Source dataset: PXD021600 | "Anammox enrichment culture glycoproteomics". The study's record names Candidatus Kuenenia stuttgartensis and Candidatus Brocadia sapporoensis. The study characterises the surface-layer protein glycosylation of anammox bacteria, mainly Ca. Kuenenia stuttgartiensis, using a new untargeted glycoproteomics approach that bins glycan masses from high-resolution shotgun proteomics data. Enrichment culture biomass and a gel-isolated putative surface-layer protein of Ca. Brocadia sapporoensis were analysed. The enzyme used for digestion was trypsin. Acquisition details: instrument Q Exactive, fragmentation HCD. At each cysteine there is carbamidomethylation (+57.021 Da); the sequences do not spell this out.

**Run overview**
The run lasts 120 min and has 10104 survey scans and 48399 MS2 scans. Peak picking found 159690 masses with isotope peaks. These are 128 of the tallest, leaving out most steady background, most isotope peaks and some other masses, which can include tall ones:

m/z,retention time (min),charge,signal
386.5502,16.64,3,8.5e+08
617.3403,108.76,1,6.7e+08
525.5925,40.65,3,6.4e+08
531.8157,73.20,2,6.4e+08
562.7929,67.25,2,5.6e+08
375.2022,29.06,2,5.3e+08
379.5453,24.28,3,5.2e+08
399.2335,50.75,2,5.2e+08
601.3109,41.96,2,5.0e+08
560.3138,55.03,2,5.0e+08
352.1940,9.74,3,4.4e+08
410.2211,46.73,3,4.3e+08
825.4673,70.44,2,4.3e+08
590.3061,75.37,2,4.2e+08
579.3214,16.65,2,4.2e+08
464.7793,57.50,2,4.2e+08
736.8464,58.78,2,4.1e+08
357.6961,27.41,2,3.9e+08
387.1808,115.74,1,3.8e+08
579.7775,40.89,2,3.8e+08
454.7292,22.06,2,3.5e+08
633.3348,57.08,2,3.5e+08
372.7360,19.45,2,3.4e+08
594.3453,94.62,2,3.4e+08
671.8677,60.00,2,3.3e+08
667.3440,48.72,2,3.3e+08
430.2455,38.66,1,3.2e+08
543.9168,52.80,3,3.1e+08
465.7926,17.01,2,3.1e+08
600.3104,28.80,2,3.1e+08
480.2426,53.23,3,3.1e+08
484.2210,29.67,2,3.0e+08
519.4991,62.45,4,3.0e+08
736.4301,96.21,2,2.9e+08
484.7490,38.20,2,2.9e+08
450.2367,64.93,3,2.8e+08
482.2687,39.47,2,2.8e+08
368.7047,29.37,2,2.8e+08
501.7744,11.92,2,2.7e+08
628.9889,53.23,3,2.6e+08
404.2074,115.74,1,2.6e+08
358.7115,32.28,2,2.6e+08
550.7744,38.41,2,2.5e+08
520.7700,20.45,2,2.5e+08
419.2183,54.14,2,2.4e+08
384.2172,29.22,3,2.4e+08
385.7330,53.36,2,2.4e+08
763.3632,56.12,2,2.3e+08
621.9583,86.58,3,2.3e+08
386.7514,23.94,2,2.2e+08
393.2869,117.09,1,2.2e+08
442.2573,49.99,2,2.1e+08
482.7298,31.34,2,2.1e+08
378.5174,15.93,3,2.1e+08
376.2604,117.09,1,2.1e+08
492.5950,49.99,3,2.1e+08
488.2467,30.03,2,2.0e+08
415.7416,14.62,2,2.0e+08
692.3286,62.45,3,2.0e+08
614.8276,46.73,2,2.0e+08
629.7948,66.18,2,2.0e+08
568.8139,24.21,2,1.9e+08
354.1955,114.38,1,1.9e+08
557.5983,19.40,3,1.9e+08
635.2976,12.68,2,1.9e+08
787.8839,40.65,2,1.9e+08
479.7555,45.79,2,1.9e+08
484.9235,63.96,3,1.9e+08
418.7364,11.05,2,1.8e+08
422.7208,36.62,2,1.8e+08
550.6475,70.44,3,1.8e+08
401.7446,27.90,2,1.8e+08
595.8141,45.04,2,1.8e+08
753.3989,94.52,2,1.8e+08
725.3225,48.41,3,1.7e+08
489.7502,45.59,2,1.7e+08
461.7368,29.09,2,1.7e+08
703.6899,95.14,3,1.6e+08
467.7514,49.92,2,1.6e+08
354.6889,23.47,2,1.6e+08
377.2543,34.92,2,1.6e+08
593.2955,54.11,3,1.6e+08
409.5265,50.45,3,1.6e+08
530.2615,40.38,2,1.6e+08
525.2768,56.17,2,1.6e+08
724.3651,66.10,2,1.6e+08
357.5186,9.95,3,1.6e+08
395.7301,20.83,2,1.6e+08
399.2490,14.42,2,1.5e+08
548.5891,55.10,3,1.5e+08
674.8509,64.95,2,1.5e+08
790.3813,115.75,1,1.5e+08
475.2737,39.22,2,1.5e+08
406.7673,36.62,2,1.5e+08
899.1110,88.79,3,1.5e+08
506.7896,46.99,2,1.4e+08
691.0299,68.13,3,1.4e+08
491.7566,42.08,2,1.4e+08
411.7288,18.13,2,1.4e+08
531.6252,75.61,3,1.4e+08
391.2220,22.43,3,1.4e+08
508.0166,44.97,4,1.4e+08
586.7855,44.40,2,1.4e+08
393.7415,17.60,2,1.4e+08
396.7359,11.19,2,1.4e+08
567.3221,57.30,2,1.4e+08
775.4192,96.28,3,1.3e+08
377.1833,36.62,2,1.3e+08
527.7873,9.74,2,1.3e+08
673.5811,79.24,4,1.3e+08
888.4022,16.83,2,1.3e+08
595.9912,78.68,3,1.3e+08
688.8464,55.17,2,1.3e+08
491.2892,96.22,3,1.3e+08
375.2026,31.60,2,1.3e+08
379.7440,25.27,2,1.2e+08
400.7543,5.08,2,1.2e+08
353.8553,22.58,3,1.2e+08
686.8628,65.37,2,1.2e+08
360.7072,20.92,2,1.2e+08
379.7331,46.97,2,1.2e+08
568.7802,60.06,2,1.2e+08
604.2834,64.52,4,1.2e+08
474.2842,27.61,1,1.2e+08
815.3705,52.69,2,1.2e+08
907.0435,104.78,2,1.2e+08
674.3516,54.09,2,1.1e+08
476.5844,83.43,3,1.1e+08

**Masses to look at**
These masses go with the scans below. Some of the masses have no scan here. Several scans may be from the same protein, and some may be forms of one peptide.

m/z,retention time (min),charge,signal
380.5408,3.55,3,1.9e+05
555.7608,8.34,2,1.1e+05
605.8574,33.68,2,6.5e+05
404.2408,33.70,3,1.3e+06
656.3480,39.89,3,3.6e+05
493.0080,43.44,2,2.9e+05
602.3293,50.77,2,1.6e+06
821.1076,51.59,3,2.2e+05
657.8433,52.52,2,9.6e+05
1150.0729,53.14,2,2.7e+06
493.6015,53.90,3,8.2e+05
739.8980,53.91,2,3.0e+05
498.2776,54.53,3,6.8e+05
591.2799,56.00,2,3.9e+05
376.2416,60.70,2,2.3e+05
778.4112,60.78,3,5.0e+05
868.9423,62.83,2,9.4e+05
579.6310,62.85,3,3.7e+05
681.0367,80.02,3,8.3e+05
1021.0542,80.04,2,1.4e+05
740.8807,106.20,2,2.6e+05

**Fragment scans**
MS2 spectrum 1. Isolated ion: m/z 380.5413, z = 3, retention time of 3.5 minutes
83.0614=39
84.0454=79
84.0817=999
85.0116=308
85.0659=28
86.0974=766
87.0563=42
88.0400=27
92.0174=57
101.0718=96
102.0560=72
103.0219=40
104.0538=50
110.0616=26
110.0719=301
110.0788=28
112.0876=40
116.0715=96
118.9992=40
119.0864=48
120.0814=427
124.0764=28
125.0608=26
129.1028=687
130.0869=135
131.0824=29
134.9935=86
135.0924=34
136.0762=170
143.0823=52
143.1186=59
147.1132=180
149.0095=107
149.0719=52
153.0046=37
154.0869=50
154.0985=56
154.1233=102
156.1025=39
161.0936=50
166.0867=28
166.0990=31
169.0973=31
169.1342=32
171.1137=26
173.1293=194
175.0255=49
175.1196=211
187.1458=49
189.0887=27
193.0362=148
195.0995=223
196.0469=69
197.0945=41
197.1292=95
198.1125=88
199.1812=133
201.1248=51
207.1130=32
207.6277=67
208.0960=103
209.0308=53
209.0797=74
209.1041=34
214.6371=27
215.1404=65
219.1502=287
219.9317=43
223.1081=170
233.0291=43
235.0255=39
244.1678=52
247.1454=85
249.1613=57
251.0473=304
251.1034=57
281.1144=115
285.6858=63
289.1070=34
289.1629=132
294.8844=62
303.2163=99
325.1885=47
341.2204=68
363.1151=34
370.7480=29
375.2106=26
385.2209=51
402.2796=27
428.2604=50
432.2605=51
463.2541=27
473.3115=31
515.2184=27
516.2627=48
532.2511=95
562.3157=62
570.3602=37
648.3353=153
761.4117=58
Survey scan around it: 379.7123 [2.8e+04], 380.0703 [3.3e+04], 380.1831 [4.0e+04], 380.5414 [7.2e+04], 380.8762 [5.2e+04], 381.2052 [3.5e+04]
Fragment ions:
| m/z | ion |
|---|---|
| 175.1196 | y1 +R |
| 303.2163 | y2 +K |
| 432.2605 | y3 +E |
| 648.3353 | y5 +SE |
| 761.4117 | y6 +I |
| 207.6277 | y3-18^2+ |
| 84.0454 | imm E-18 |
| 84.0817 | imm K-17 |
| 86.0974 | imm L/I |
| 102.0560 | imm E |
| 112.0876 | imm R-17 |
| 136.0762 | imm Y |
Potential peptides:
* KSYISEEKR [tentative, 50%]

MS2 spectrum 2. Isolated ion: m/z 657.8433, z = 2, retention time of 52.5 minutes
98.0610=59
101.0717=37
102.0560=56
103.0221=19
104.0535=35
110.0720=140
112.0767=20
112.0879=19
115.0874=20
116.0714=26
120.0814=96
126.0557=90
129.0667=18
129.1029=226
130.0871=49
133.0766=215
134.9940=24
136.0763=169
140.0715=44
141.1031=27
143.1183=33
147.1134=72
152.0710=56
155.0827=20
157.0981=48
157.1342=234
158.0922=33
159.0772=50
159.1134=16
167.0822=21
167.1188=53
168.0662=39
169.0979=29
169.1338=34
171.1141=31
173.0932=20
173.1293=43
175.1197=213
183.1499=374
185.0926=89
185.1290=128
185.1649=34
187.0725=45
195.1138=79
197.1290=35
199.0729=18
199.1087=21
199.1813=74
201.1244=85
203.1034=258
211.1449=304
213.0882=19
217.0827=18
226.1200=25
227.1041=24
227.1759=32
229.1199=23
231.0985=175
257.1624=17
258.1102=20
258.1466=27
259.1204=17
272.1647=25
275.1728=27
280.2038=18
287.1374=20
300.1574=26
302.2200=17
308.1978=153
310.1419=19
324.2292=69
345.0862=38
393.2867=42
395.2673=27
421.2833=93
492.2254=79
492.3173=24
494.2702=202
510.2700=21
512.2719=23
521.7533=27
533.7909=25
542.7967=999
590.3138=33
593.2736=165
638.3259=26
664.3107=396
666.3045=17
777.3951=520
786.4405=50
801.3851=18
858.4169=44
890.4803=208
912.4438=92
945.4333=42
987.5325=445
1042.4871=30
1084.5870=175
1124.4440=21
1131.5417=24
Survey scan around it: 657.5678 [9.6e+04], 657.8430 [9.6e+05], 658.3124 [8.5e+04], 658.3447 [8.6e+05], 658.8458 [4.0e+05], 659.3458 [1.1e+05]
Fragment ions:
| m/z | ion |
|---|---|
| 175.1197 | y1 +R |
| 492.2254 | y4 +GME |
| 593.2736 | y5 +T |
| 664.3107 | y6 +A |
| 777.3951 | y7 +I |
| 890.4803 | y8 +I |
| 987.5325 | y9 +P |
| 494.2702 | y9^2+ |
| 1084.5870 | y10 +P |
| 542.7967 | y10^2+ |
| 231.0985 | b2 +TE |
| 158.0922 | y1-17 |
| 287.1374 | y2-17 |
| 533.7909 | y10-18^2+ |
| 213.0882 | b2-18 |
| 310.1419 | b3-18 |
| 203.1034 | a2 |
| 300.1574 | a3 |
| 155.0827 | internal AT-18 |
| 157.1342 | internal IA-28 |
| 159.0772 | internal TG |
| 167.1188 | internal PP-28 |
| 173.0932 | internal AT |
| 183.1499 | internal PI-28 |
| 185.1290 | internal IA |
| 195.1138 | internal PP |
| 199.1087 | internal EP-28 |
| 199.1813 | internal II-28 |
| 211.1449 | internal PI |
| 227.1041 | internal EP |
| 227.1759 | internal II |
| 308.1978 | internal PPI |
| 324.2292 | internal PII |
| 395.2673 | internal PIIA |
| 421.2833 | internal PPII |
| 492.3173 | internal PPIIA |
| 102.0560 | imm E |
| 104.0535 | imm M |
| 112.0879 | imm R-17 |
Potential peptides:
* TEPPIIATGMER [confident, 99%]

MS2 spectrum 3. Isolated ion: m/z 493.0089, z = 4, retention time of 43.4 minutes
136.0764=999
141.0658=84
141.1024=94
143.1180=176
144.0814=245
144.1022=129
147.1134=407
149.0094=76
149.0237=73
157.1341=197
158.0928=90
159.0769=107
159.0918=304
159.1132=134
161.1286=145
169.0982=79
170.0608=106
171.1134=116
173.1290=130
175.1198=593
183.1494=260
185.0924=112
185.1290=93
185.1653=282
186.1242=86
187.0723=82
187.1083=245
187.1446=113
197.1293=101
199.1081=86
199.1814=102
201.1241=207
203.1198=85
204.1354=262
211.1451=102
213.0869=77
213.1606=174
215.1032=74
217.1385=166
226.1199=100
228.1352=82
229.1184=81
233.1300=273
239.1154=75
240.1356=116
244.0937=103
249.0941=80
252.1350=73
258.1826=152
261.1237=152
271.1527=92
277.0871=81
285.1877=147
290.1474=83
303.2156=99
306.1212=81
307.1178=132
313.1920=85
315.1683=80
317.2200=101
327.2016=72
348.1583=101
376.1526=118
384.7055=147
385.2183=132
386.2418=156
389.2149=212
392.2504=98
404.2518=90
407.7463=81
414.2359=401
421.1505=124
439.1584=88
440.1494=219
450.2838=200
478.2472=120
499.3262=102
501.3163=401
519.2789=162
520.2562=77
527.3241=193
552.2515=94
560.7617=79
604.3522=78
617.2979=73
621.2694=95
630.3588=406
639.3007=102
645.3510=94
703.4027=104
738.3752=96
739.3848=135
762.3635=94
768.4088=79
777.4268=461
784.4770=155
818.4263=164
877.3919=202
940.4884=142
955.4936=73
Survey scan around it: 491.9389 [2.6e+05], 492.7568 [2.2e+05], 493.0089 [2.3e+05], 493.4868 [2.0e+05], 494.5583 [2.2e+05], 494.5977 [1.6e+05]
Fragment ions:
| m/z | ion |
|---|---|
| 147.1134 | y1 +K |
| 204.1354 | y2 +G |
| 317.2200 | y3 +L |
| 159.1132 | y3^2+ |
| 404.2518 | y4 +S |
| 703.4027 | y7 +GEL |
| 818.4263 | y8 +N(deam) |
| 955.4936 | y9 +H |
| 478.2472 | y9^2+ |
| 186.1242 | b2 +KG |
| 315.1683 | b3 +E |
| 414.2359 | b4 +V |
| 527.3241 | b5 +I |
| 187.1083 | y2-17 |
| 386.2418 | y4-18 |
| 499.3262 | y5-18 |
| 520.2562 | y10-17^2+ |
| 169.0982 | b2-17 |
| 199.1081 | b4-17^2+ |
Potential peptides:
* KGEVIADGAATHN(deam)GELSLGK selected as M+1 [leaning, 75%]

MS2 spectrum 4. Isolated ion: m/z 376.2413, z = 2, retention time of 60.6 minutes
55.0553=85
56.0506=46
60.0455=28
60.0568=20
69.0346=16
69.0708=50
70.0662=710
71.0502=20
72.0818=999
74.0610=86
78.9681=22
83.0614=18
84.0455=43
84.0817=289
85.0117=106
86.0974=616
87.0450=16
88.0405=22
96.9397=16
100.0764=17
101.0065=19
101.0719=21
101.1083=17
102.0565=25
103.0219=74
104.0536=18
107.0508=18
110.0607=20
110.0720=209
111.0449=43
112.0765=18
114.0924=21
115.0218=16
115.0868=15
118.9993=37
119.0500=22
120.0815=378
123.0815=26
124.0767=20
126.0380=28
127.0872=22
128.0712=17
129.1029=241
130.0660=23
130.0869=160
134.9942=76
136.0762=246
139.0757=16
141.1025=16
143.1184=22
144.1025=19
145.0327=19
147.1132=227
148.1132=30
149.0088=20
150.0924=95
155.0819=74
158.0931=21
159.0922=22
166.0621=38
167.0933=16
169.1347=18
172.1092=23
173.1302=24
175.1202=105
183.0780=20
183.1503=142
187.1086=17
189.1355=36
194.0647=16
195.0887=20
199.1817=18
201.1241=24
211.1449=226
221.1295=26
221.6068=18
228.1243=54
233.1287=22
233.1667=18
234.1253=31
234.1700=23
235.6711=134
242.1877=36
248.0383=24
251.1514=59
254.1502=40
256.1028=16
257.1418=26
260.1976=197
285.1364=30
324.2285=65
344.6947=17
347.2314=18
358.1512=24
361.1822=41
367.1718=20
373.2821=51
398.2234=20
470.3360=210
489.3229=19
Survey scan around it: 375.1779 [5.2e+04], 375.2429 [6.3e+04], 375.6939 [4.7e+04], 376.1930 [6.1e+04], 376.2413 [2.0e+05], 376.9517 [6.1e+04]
Fragment ions:
| m/z | ion |
|---|---|
| 147.1132 | y1 +K |
| 260.1976 | y2 +L |
| 373.2821 | y3 +L |
| 470.3360 | y4 +P |
| 235.6711 | y4^2+ |
| 183.0780 | b2 +(pyro)-QA |
| 129.1029 | y1-18 |
| 130.0869 | y1-17 |
| 242.1877 | y2-18 |
| 84.0455 | a1 |
| 155.0819 | a2 |
| 254.1502 | a3 |
| 183.1503 | internal PL-28 |
| 211.1449 | internal PL |
| 324.2285 | internal PLL |
| 70.0662 | imm P |
| 72.0818 | imm V |
| 84.0817 | imm K-17 |
| 86.0974 | imm L/I |
| 101.0719 | imm Q |
| 101.1083 | imm K |
Potential peptides:
* (pyro)-QAVPLLK [fairly confident, 95%]

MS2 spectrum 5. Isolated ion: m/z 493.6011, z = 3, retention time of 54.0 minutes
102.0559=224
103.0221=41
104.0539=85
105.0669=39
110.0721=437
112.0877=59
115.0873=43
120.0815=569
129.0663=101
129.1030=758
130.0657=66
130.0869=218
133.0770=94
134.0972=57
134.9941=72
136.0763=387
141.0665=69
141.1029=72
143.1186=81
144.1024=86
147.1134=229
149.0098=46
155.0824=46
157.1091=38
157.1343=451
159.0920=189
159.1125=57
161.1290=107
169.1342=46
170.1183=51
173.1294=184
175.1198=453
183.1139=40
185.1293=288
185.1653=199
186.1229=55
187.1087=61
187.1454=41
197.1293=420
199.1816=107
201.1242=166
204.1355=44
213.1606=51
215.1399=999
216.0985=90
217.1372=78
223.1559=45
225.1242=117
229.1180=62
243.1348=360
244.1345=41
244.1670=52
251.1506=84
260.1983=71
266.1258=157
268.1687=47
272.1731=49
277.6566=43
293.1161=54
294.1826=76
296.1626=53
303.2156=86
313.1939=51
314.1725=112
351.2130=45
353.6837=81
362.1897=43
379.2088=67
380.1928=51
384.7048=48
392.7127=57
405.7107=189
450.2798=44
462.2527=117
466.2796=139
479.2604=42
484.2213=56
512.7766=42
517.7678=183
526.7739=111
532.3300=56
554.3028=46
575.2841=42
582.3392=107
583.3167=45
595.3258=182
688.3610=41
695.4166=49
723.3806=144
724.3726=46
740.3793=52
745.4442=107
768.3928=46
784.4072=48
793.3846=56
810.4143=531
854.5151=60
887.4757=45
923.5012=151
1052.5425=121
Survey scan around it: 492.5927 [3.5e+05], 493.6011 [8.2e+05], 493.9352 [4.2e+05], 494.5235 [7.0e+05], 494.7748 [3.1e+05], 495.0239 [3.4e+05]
Fragment ions:
| m/z | ion |
|---|---|
| 175.1198 | y1 +R |
| 303.2156 | y2 +K |
| 466.2796 | y3 +Y |
| 595.3258 | y4 +E |
| 723.3806 | y5 +Q |
| 810.4143 | y6 +S |
| 405.7107 | y6^2+ |
| 923.5012 | y7 +I |
| 462.2527 | y7^2+ |
| 1052.5425 | y8 +E |
| 526.7739 | y8^2+ |
| 583.3167 | y9^2+ +L |
| 243.1348 | b2 +EL |
| 314.1725 | b3 +A |
| 157.1091 | y1-18 |
| 353.6837 | y5-17^2+ |
| 793.3846 | y6-17 |
| 517.7678 | y8-18^2+ |
| 225.1242 | b2-18 |
| 296.1626 | b3-18 |
| 102.0559 | a1 |
| 215.1399 | a2 |
| 112.0877 | imm R-17 |
| 136.0763 | imm Y |
Potential peptides:
* ELALEISQEYKR [confident, 99%]

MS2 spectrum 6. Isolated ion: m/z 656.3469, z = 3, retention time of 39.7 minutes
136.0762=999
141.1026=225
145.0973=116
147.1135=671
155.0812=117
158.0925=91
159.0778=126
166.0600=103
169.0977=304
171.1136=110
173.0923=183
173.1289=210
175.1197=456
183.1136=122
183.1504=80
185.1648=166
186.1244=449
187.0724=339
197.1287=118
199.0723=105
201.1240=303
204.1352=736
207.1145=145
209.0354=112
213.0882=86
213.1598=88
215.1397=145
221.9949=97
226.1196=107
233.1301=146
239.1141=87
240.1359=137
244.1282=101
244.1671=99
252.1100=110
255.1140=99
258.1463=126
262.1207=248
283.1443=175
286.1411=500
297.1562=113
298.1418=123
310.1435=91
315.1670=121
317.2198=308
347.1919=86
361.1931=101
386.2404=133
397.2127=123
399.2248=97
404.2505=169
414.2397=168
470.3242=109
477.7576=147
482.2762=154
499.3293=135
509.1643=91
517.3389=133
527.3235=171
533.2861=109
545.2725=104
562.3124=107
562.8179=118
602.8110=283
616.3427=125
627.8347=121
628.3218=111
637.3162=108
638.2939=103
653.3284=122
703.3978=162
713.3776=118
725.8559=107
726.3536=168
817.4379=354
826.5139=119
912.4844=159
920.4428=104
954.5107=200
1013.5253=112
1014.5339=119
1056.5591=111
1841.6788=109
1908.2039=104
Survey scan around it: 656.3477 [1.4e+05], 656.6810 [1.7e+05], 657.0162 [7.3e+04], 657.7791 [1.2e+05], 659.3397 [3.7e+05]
Fragment ions:
| m/z | ion |
|---|---|
| 147.1135 | y1 +K |
| 204.1352 | y2 +G |
| 317.2198 | y3 +L |
| 404.2505 | y4 +S |
| 517.3389 | y5 +L |
| 703.3978 | y7 +GE |
| 817.4379 | y8 +N |
| 954.5107 | y9 +H |
| 477.7576 | y9^2+ |
| 627.8347 | y13^2+ |
| 186.1244 | b2 +KG |
| 315.1670 | b3 +E |
| 414.2397 | b4 +V |
| 527.3235 | b5 +I |
| 713.3776 | b7 +AD |
| 912.4844 | b10 +GAA |
| 1013.5253 | b11 +T |
| 725.8559 | b15^2+ |
| 386.2404 | y4-18 |
| 499.3293 | y5-18 |
| 169.0977 | b2-17 |
| 297.1562 | b3-18 |
| 298.1418 | b3-17 |
| 397.2127 | b4-17 |
| 226.1196 | internal AAT-18 |
| 240.1359 | internal SLG-18 |
| 244.1282 | internal AAT |
| 258.1463 | internal SLG |
| 286.1411 | internal GEV |
| 399.2248 | internal GEVI |
| 726.3536 | b15^2+ iso1 |
| 1014.5339 | b11 iso1 |
Potential peptides:
* KGEVIADGAATHNGELSLGK [confident, 99%]

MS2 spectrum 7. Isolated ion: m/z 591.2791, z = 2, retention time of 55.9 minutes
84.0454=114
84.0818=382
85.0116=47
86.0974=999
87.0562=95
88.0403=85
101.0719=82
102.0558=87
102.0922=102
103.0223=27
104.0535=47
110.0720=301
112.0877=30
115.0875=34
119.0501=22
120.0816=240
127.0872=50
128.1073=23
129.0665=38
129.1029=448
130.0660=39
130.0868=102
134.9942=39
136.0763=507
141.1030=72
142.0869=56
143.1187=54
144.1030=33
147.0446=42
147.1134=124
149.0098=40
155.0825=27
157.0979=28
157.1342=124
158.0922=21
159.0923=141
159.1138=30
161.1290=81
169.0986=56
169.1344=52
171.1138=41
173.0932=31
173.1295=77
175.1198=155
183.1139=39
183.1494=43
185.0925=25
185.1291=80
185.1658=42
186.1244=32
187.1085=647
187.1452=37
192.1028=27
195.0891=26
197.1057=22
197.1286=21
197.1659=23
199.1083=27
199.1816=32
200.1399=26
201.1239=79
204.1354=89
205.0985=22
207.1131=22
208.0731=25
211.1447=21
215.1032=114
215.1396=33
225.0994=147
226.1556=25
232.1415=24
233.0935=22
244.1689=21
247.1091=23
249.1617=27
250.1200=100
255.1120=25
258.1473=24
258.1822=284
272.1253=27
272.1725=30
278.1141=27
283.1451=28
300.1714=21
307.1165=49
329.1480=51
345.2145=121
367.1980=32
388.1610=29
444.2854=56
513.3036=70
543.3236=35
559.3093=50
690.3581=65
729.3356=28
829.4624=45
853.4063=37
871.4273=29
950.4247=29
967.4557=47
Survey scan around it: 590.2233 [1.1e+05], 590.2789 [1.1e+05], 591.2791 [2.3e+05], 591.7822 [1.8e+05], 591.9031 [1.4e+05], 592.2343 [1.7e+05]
Fragment ions: none made
Potential peptides: unassigned

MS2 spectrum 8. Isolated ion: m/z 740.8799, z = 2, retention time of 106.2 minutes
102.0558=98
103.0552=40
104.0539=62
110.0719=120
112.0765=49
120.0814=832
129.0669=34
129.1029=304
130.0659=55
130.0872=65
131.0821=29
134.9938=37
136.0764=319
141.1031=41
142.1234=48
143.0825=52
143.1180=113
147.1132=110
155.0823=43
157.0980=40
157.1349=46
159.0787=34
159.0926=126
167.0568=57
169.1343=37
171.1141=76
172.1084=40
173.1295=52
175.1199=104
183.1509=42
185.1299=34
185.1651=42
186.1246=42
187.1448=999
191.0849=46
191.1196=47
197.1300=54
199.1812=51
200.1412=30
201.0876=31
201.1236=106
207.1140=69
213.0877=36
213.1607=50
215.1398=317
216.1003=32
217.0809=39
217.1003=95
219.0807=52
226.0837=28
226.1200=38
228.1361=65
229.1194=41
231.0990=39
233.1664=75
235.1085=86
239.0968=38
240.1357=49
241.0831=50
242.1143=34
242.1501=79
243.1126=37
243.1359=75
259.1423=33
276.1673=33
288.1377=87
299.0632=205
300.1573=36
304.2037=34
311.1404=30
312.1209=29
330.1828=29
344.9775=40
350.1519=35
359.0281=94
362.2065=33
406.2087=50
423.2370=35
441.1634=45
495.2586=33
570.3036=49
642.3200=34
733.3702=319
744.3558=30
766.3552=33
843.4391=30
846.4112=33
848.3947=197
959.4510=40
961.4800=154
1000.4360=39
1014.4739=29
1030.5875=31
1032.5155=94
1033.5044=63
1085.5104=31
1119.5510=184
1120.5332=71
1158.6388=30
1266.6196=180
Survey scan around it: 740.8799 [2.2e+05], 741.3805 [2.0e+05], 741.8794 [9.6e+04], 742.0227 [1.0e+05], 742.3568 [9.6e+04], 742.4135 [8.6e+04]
Fragment ions:
| m/z | ion |
|---|---|
| 276.1673 | y2 +SR(me) |
| 423.2370 | y3 +F |
| 570.3036 | y4 +F |
| 733.3702 | y5 +Y |
| 848.3947 | y6 +D |
| 961.4800 | y7 +I |
| 1032.5155 | y8 +A |
| 1119.5510 | y9 +S |
| 1266.6196 | y10 +F |
| 215.1398 | b2 +TI |
| 362.2065 | b3 +F |
| 172.1084 | y1-17 |
| 259.1423 | y2-17 |
| 406.2087 | y3-17 |
| 197.1300 | b2-18 |
| 187.1448 | a2 |
| 131.0821 | internal SA-28 |
| 157.1349 | internal AI-28 |
| 159.0787 | internal SA |
| 185.1299 | internal AI |
| 201.1236 | internal ID-28 |
| 207.1140 | internal FS-28 |
| 229.1194 | internal ID |
| 235.1085 | internal FS |
| 300.1573 | internal AID |
| 311.1404 | internal YF |
| 120.0814 | imm F |
| 136.0764 | imm Y |
Potential peptides:
* TIFSAIDYFFSR(me) [leaning, 80%]

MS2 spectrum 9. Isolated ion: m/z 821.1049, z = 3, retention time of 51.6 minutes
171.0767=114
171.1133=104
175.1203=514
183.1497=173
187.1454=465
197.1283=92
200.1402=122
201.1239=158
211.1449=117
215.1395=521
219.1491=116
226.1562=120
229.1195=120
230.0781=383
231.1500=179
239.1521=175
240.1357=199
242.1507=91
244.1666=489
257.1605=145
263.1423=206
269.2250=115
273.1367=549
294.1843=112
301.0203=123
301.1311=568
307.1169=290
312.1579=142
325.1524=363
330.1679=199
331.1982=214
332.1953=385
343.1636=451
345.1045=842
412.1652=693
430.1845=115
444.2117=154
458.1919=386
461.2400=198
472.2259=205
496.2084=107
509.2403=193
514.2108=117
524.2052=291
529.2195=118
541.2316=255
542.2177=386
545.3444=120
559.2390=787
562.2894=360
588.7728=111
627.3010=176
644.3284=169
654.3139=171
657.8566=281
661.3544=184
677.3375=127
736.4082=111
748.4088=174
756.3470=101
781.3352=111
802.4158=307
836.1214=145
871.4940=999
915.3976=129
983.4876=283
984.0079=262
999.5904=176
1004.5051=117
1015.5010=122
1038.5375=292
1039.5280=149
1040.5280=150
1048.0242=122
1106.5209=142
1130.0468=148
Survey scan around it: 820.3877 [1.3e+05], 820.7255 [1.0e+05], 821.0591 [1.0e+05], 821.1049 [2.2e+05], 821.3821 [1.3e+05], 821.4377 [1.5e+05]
Fragment ions:
| m/z | ion |
|---|---|
| 332.1953 | y3 +GQK |
| 461.2400 | y4 +E |
| 562.2894 | y5 +T |
| 661.3544 | y6 +V |
| 871.4940 | y8 +PI |
| 999.5904 | y9 +K |
| 545.3444 | b5 |
| 1106.5209 | b10 |
| 257.1605 | y2-18 |
| 444.2117 | y4-17 |
| 273.1367 | y5-17^2+ |
| 644.3284 | y6-17 |
Potential peptides:
* KFVGLNEGTCLNQKPIVTEGQK selected as M+1 [leaning, 75%]
* KFVGLNEGTCLN(deam)QKPIVTEGQK [doubtful, 5%]
Either deamidation, or the instrument picked a heavier isotope.

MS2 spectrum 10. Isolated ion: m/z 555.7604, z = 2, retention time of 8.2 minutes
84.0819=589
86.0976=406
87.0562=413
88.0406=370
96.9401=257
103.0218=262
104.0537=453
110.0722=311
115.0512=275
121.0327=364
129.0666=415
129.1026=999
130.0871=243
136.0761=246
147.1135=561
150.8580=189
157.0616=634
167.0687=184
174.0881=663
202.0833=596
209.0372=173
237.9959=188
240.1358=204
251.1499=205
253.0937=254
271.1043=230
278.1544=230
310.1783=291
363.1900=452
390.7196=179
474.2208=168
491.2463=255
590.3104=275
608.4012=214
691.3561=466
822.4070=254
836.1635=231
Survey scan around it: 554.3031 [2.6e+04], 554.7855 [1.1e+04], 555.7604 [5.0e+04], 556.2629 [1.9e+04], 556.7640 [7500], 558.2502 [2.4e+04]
Fragment ions:
| m/z | ion |
|---|---|
| 147.1135 | y1 +K |
| 363.1900 | y3 +SE |
| 491.2463 | y4 +Q |
| 590.3104 | y5 +V |
| 691.3561 | y6 +T |
| 822.4070 | y7 +M |
| 202.0833 | b2 +NS |
| 129.1026 | y1-18 |
| 130.0871 | y1-17 |
| 474.2208 | y4-17 |
| 271.1043 | b3-18 |
| 87.0562 | a1 |
| 174.0881 | a2 |
| 84.0819 | imm K-17 |
| 104.0537 | imm M |
Potential peptides:
* NSSMTVQSEK [confident, 99%]

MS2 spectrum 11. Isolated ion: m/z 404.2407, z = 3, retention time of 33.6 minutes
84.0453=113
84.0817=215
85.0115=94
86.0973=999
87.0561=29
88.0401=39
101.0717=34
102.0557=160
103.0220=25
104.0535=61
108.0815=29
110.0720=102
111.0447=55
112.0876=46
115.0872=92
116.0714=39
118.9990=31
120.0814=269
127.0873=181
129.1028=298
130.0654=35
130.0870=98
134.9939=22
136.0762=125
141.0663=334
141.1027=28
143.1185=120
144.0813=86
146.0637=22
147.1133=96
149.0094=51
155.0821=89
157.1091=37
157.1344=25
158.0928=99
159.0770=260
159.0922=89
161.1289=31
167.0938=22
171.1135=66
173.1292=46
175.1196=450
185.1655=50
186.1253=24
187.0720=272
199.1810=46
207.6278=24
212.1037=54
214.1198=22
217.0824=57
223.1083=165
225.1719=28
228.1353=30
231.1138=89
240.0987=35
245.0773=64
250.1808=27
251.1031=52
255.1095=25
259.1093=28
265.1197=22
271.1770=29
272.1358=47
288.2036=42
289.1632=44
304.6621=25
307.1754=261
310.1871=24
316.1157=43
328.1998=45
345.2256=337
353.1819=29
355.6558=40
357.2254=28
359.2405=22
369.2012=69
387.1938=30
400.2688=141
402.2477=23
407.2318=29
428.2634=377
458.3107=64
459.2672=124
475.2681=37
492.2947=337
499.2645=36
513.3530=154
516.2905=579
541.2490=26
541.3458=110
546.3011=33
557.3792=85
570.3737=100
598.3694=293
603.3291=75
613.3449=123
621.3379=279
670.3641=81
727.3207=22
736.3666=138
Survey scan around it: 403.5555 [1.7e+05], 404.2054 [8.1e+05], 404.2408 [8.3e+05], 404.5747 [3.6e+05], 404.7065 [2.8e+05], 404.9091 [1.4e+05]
Fragment ions:
| m/z | ion |
|---|---|
| 175.1196 | y1 +R |
| 289.1632 | y2 +N |
| 402.2477 | y3 +L |
| 459.2672 | y4 +G |
| 516.2905 | y5 +G |
| 613.3449 | y6 +P |
| 307.1754 | y6^2+ |
| 670.3641 | y7 +G |
| 357.2254 | b3 +RLS |
| 428.2634 | b4 +A |
| 541.3458 | b5 +L |
| 271.1770 | b5^2+ |
| 598.3694 | b6 +G |
| 157.1091 | y1-18 |
| 158.0928 | y1-17 |
| 272.1358 | y2-17 |
| 499.2645 | y5-17 |
| 127.0873 | b2-17^2+ |
| 400.2688 | a4 |
| 513.3530 | a5 |
| 570.3737 | a6 |
| 212.1037 | internal GPG |
| 228.1353 | internal GGL |
| 86.0973 | imm L/I |
| 87.0561 | imm N |
| 112.0876 | imm R-17 |
Potential peptides:
* RLSALGPGGLNR [confident, 99%]

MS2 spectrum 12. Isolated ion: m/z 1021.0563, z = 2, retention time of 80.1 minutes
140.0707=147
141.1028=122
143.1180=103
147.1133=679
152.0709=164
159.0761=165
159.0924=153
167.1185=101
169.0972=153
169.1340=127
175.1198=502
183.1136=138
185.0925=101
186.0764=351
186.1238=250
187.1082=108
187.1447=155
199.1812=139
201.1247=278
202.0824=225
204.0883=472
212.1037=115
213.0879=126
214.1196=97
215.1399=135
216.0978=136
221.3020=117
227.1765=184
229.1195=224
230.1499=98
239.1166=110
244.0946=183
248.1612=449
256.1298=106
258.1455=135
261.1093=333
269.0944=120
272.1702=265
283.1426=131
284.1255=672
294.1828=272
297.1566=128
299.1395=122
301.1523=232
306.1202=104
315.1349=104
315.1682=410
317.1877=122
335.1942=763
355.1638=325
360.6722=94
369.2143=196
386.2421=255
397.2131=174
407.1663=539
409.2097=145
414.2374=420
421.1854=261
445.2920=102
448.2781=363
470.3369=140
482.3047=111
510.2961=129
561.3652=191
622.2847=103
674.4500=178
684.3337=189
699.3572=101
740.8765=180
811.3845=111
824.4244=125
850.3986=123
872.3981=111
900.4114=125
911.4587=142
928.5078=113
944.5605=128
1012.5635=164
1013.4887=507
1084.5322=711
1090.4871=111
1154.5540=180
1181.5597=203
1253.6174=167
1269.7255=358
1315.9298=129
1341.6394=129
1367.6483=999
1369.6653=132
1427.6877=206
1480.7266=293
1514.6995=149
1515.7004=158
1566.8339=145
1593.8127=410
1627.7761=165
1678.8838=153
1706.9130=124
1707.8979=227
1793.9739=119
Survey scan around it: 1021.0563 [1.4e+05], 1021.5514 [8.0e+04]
Fragment ions:
| m/z | ion |
|---|---|
| 147.1133 | y1 +K |
| 248.1612 | y2 +T |
| 335.1942 | y3 +S |
| 448.2781 | y4 +I |
| 561.3652 | y5 +L |
| 674.4500 | y6 +I |
| 900.4114 | b8 |
| 1013.4887 | b9 +I |
| 1084.5322 | b10 +A |
| 1181.5597 | b11 +P |
| 1367.6483 | b13 +AD |
| 684.3337 | b13^2+ |
| 1480.7266 | b14 +I |
| 740.8765 | b14^2+ |
| 1593.8127 | b15 +L |
| 1706.9130 | b16 +I |
| 230.1499 | y2-18 |
| 317.1877 | y3-18 |
| 159.0761 | a2 |
| 284.1255 | internal PAD |
| 355.1638 | internal APAD |
| 397.2131 | internal PADI |
| 510.2961 | internal PADIL |
Potential peptides:
* ADEEEGRLIAPADILISTK [fairly confident, 90%]

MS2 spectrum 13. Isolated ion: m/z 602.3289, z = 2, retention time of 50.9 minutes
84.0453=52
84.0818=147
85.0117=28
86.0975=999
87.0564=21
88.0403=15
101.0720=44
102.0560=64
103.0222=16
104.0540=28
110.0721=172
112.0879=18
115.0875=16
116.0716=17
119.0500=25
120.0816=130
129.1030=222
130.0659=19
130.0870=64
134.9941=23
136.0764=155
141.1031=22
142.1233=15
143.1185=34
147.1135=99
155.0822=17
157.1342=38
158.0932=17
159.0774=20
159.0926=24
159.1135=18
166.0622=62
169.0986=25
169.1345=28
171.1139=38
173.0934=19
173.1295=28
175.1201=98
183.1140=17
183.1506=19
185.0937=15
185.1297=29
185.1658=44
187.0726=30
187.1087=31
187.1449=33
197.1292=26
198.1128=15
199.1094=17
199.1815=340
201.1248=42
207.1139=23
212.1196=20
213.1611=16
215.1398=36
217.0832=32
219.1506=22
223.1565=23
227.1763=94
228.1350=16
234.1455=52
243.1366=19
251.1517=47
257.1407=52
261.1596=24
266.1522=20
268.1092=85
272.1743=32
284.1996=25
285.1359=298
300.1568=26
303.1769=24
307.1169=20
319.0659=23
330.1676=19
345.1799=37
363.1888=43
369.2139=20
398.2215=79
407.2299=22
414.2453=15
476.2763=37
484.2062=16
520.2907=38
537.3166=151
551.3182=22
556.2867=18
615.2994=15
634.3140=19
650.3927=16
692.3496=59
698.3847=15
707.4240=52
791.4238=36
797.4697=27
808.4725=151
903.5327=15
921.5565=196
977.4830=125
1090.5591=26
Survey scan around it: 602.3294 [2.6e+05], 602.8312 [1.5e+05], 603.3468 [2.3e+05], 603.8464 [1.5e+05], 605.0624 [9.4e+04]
Fragment ions:
| m/z | ion |
|---|---|
| 147.1135 | y1 +K |
| 234.1455 | y2 +S |
| 363.1888 | y3 +E |
| 476.2763 | y4 +I |
| 692.3496 | y6 +SE |
| 791.4238 | y7 +V |
| 977.4830 | y9 +GE |
| 1090.5591 | y10 +L |
| 227.1763 | b2 +IL |
| 284.1996 | b3 +G |
| 129.1030 | y1-18 |
| 130.0870 | y1-17 |
| 345.1799 | y3-18 |
| 199.1815 | a2 |
| 300.1568 | internal LGE |
| 330.1676 | internal SEI |
| 84.0453 | imm E-18 |
| 84.0818 | imm K-17 |
| 86.0975 | imm L/I |
| 102.0560 | imm E |
Potential peptides:
* ILGEVSEIESK [confident, 99%]

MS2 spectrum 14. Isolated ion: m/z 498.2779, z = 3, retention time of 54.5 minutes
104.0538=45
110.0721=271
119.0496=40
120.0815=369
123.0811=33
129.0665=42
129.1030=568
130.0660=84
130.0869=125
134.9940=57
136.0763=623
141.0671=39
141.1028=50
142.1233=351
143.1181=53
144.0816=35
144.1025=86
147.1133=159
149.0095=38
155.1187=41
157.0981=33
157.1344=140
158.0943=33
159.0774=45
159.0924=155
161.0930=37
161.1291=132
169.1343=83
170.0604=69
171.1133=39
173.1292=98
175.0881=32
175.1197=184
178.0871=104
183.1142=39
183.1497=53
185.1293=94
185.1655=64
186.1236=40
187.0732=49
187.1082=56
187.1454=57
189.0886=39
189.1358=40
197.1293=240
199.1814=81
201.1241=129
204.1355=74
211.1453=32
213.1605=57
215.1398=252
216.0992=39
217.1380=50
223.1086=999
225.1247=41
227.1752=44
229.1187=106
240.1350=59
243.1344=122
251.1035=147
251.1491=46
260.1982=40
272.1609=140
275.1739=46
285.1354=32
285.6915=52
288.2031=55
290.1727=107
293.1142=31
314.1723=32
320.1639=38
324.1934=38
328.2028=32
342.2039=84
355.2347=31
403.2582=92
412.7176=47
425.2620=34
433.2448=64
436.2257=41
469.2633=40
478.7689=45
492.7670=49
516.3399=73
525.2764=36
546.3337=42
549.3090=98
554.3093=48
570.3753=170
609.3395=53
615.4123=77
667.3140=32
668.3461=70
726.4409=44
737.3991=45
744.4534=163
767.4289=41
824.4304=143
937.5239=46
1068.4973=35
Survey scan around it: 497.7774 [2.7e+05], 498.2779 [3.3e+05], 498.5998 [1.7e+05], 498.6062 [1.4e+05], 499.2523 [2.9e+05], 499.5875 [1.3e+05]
Fragment ions:
| m/z | ion |
|---|---|
| 175.1197 | y1 +R |
| 609.3395 | y4 +E(me)YK |
| 737.3991 | y5 +Q |
| 824.4304 | y6 +S |
| 412.7176 | y6^2+ |
| 937.5239 | y7 +I |
| 469.2633 | y7^2+ |
| 243.1344 | b2 +EL |
| 314.1723 | b3 +A |
| 158.0943 | y1-17 |
| 225.1247 | b2-18 |
| 215.1398 | a2 |
| 136.0763 | imm Y |
Potential peptides:
* ELALEISQE(me)YKR [doubtful, 25%]
* ELALEISQEYK(me)R [doubtful, 15%]
The fragments leave the site open.

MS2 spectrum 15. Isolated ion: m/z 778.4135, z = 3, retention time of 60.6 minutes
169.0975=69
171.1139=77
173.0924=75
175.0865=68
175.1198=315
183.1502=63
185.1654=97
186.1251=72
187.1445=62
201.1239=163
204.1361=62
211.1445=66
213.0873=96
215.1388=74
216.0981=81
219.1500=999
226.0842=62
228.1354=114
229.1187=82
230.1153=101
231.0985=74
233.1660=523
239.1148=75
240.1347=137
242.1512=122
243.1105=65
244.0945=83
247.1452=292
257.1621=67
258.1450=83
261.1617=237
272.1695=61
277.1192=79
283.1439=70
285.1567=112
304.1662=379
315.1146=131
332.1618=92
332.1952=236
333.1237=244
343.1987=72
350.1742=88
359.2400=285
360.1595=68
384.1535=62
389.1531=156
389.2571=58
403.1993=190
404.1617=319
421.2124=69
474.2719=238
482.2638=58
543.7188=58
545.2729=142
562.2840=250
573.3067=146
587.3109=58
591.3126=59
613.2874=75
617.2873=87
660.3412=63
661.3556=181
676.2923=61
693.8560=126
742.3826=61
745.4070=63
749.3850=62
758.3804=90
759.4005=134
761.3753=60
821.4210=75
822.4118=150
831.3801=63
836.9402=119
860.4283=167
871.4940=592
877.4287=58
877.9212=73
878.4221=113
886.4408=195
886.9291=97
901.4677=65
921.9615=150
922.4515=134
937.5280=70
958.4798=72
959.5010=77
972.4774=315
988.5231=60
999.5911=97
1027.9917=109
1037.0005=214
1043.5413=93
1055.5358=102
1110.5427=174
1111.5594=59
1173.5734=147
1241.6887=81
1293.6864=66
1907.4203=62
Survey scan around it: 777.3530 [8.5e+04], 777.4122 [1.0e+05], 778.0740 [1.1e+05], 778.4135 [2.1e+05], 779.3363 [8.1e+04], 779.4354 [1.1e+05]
Fragment ions:
| m/z | ion |
|---|---|
| 332.1952 | y3 +GQK |
| 562.2840 | y5 +TE |
| 661.3556 | y6 +V |
| 871.4940 | y8 +PI |
| 999.5911 | y9 +K |
| 1241.6887 | y11 +NQ |
| 836.9402 | y15^2+ |
| 901.4677 | y16^2+ +E |
| 958.4798 | y17^2+ +N |
| 1043.5413 | y19^2+ +GL |
| 247.1452 | b2 +FV |
| 304.1662 | b3 +G |
| 660.3412 | b6 +LNE |
| 257.1621 | y2-18 |
| 258.1450 | y2-17 |
| 749.3850 | y13-17^2+ |
| 219.1500 | a2 |
| 285.1567 | internal GLN |
Potential peptides:
* FVGLNEGTCLNQKPIVTEGQK selected as M+1 [confident, 99%]

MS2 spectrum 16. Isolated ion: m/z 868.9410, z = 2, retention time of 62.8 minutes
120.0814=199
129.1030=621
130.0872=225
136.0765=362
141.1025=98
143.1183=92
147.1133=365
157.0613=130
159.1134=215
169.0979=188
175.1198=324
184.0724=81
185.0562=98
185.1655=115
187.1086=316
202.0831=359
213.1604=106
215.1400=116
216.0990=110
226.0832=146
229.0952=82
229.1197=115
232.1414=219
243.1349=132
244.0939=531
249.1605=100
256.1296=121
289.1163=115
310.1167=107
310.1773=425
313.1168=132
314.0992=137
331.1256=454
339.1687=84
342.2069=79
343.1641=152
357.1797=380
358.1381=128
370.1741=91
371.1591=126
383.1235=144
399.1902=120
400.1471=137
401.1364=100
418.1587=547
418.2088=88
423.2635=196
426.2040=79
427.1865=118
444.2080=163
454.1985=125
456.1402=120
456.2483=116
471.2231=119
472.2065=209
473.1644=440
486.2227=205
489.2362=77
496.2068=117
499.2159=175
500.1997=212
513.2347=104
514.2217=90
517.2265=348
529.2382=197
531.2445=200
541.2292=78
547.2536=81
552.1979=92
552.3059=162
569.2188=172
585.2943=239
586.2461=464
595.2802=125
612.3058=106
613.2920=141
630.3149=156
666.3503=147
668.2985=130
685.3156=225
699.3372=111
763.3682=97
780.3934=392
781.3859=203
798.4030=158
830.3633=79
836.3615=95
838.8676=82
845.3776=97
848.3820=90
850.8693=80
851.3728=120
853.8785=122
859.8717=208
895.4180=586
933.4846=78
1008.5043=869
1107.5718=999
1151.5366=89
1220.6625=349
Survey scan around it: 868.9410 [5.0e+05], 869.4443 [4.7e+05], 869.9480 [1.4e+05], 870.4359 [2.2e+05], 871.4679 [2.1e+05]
Fragment ions:
| m/z | ion |
|---|---|
| 147.1133 | y1 +K |
| 310.1773 | y2 +Y |
| 423.2635 | y3 +I |
| 552.3059 | y4 +E |
| 666.3503 | y5 +N |
| 780.3934 | y6 +N |
| 895.4180 | y7 +D |
| 1008.5043 | y8 +I |
| 1107.5718 | y9 +V |
| 1220.6625 | y10 +I |
| 187.1086 | b2 +VS |
| 517.2265 | b5 +SNE |
| 630.3149 | b6 +I |
| 129.1030 | y1-18 |
| 130.0872 | y1-17 |
| 763.3682 | y6-17 |
| 169.0979 | b2-18 |
| 256.1296 | b3-18 |
| 370.1741 | b4-18 |
| 371.1591 | b4-17 |
| 499.2159 | b5-18 |
| 500.1997 | b5-17 |
| 612.3058 | b6-18 |
| 613.2920 | b6-17 |
| 159.1134 | a2 |
| 489.2362 | a5 |
| 289.1163 | internal SSN |
| 313.1168 | internal SNE-18 |
| 331.1256 | internal SNE |
| 339.1687 | internal NEI-18 |
| 342.2069 | internal EIV |
| 343.1641 | internal IDN |
| 357.1797 | internal NEI |
| 358.1381 | internal NNE |
| 418.1587 | internal SSNE |
| 444.2080 | internal SNEI |
| 456.2483 | internal NEIV |
| 471.2231 | internal NNEI |
| 473.1644 | internal DNNE |
| 136.0765 | imm Y |
Potential peptides:
* VSSNEIVIDNNEIYK [confident, 99%]

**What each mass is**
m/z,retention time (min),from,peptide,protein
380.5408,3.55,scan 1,KSYISEEKR (only a guess),"rpoB, if the peptide is right"
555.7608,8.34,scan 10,NSSMTVQSEK,rpoB
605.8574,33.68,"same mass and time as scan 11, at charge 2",RLSALGPGGLNR,rpoB
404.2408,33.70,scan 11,RLSALGPGGLNR,rpoB
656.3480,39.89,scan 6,KGEVIADGAATHNGELSLGK,rpoB
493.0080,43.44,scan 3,KGEVIADGAATHN(deam)GELSLGK selected as M+1 (uncertain),"rpoB, if the peptide is right"
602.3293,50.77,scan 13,ILGEVSEIESK,rpoB
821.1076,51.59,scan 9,KFVGLNEGTCLNQKPIVTEGQK selected as M+1 (uncertain),rpoB
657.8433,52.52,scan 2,TEPPIIATGMER,rpoB
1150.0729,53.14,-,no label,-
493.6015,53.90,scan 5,ELALEISQEYKR,rpoB
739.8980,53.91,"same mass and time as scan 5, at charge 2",ELALEISQEYKR,rpoB
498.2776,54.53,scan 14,ELALEISQE(me)YKR (only a guess),"rpoB, if the peptide is right"
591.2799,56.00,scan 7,no label,-
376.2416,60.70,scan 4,(pyro)-QAVPLLK,rpoB
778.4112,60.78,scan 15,FVGLNEGTCLNQKPIVTEGQK selected as M+1,rpoB
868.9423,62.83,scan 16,VSSNEIVIDNNEIYK,rpoB
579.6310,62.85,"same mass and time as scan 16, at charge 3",VSSNEIVIDNNEIYK,rpoB
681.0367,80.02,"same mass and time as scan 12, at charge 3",ADEEEGRLIAPADILISTK,rpoB
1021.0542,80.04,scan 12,ADEEEGRLIAPADILISTK,rpoB
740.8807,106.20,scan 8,TIFSAIDYFFSR(me) (uncertain),"rpoB, if the peptide is right"

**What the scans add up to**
- Scans 2, 4, 5, 6, 9, 10, 11, 12, 13, 15 and 16: 11 peptides of DNA-directed RNA polymerase subunit beta (rpoB, Q1Q128, Kuenenia stuttgartiensis). These scans cover residues 461-472, 540-558, 620-638, 643-652, 659-673, 676-697, 700-719, 869-879 and 944-955 of its 1230 residues. Scans 1, 3, 8 and 14 may belong here too.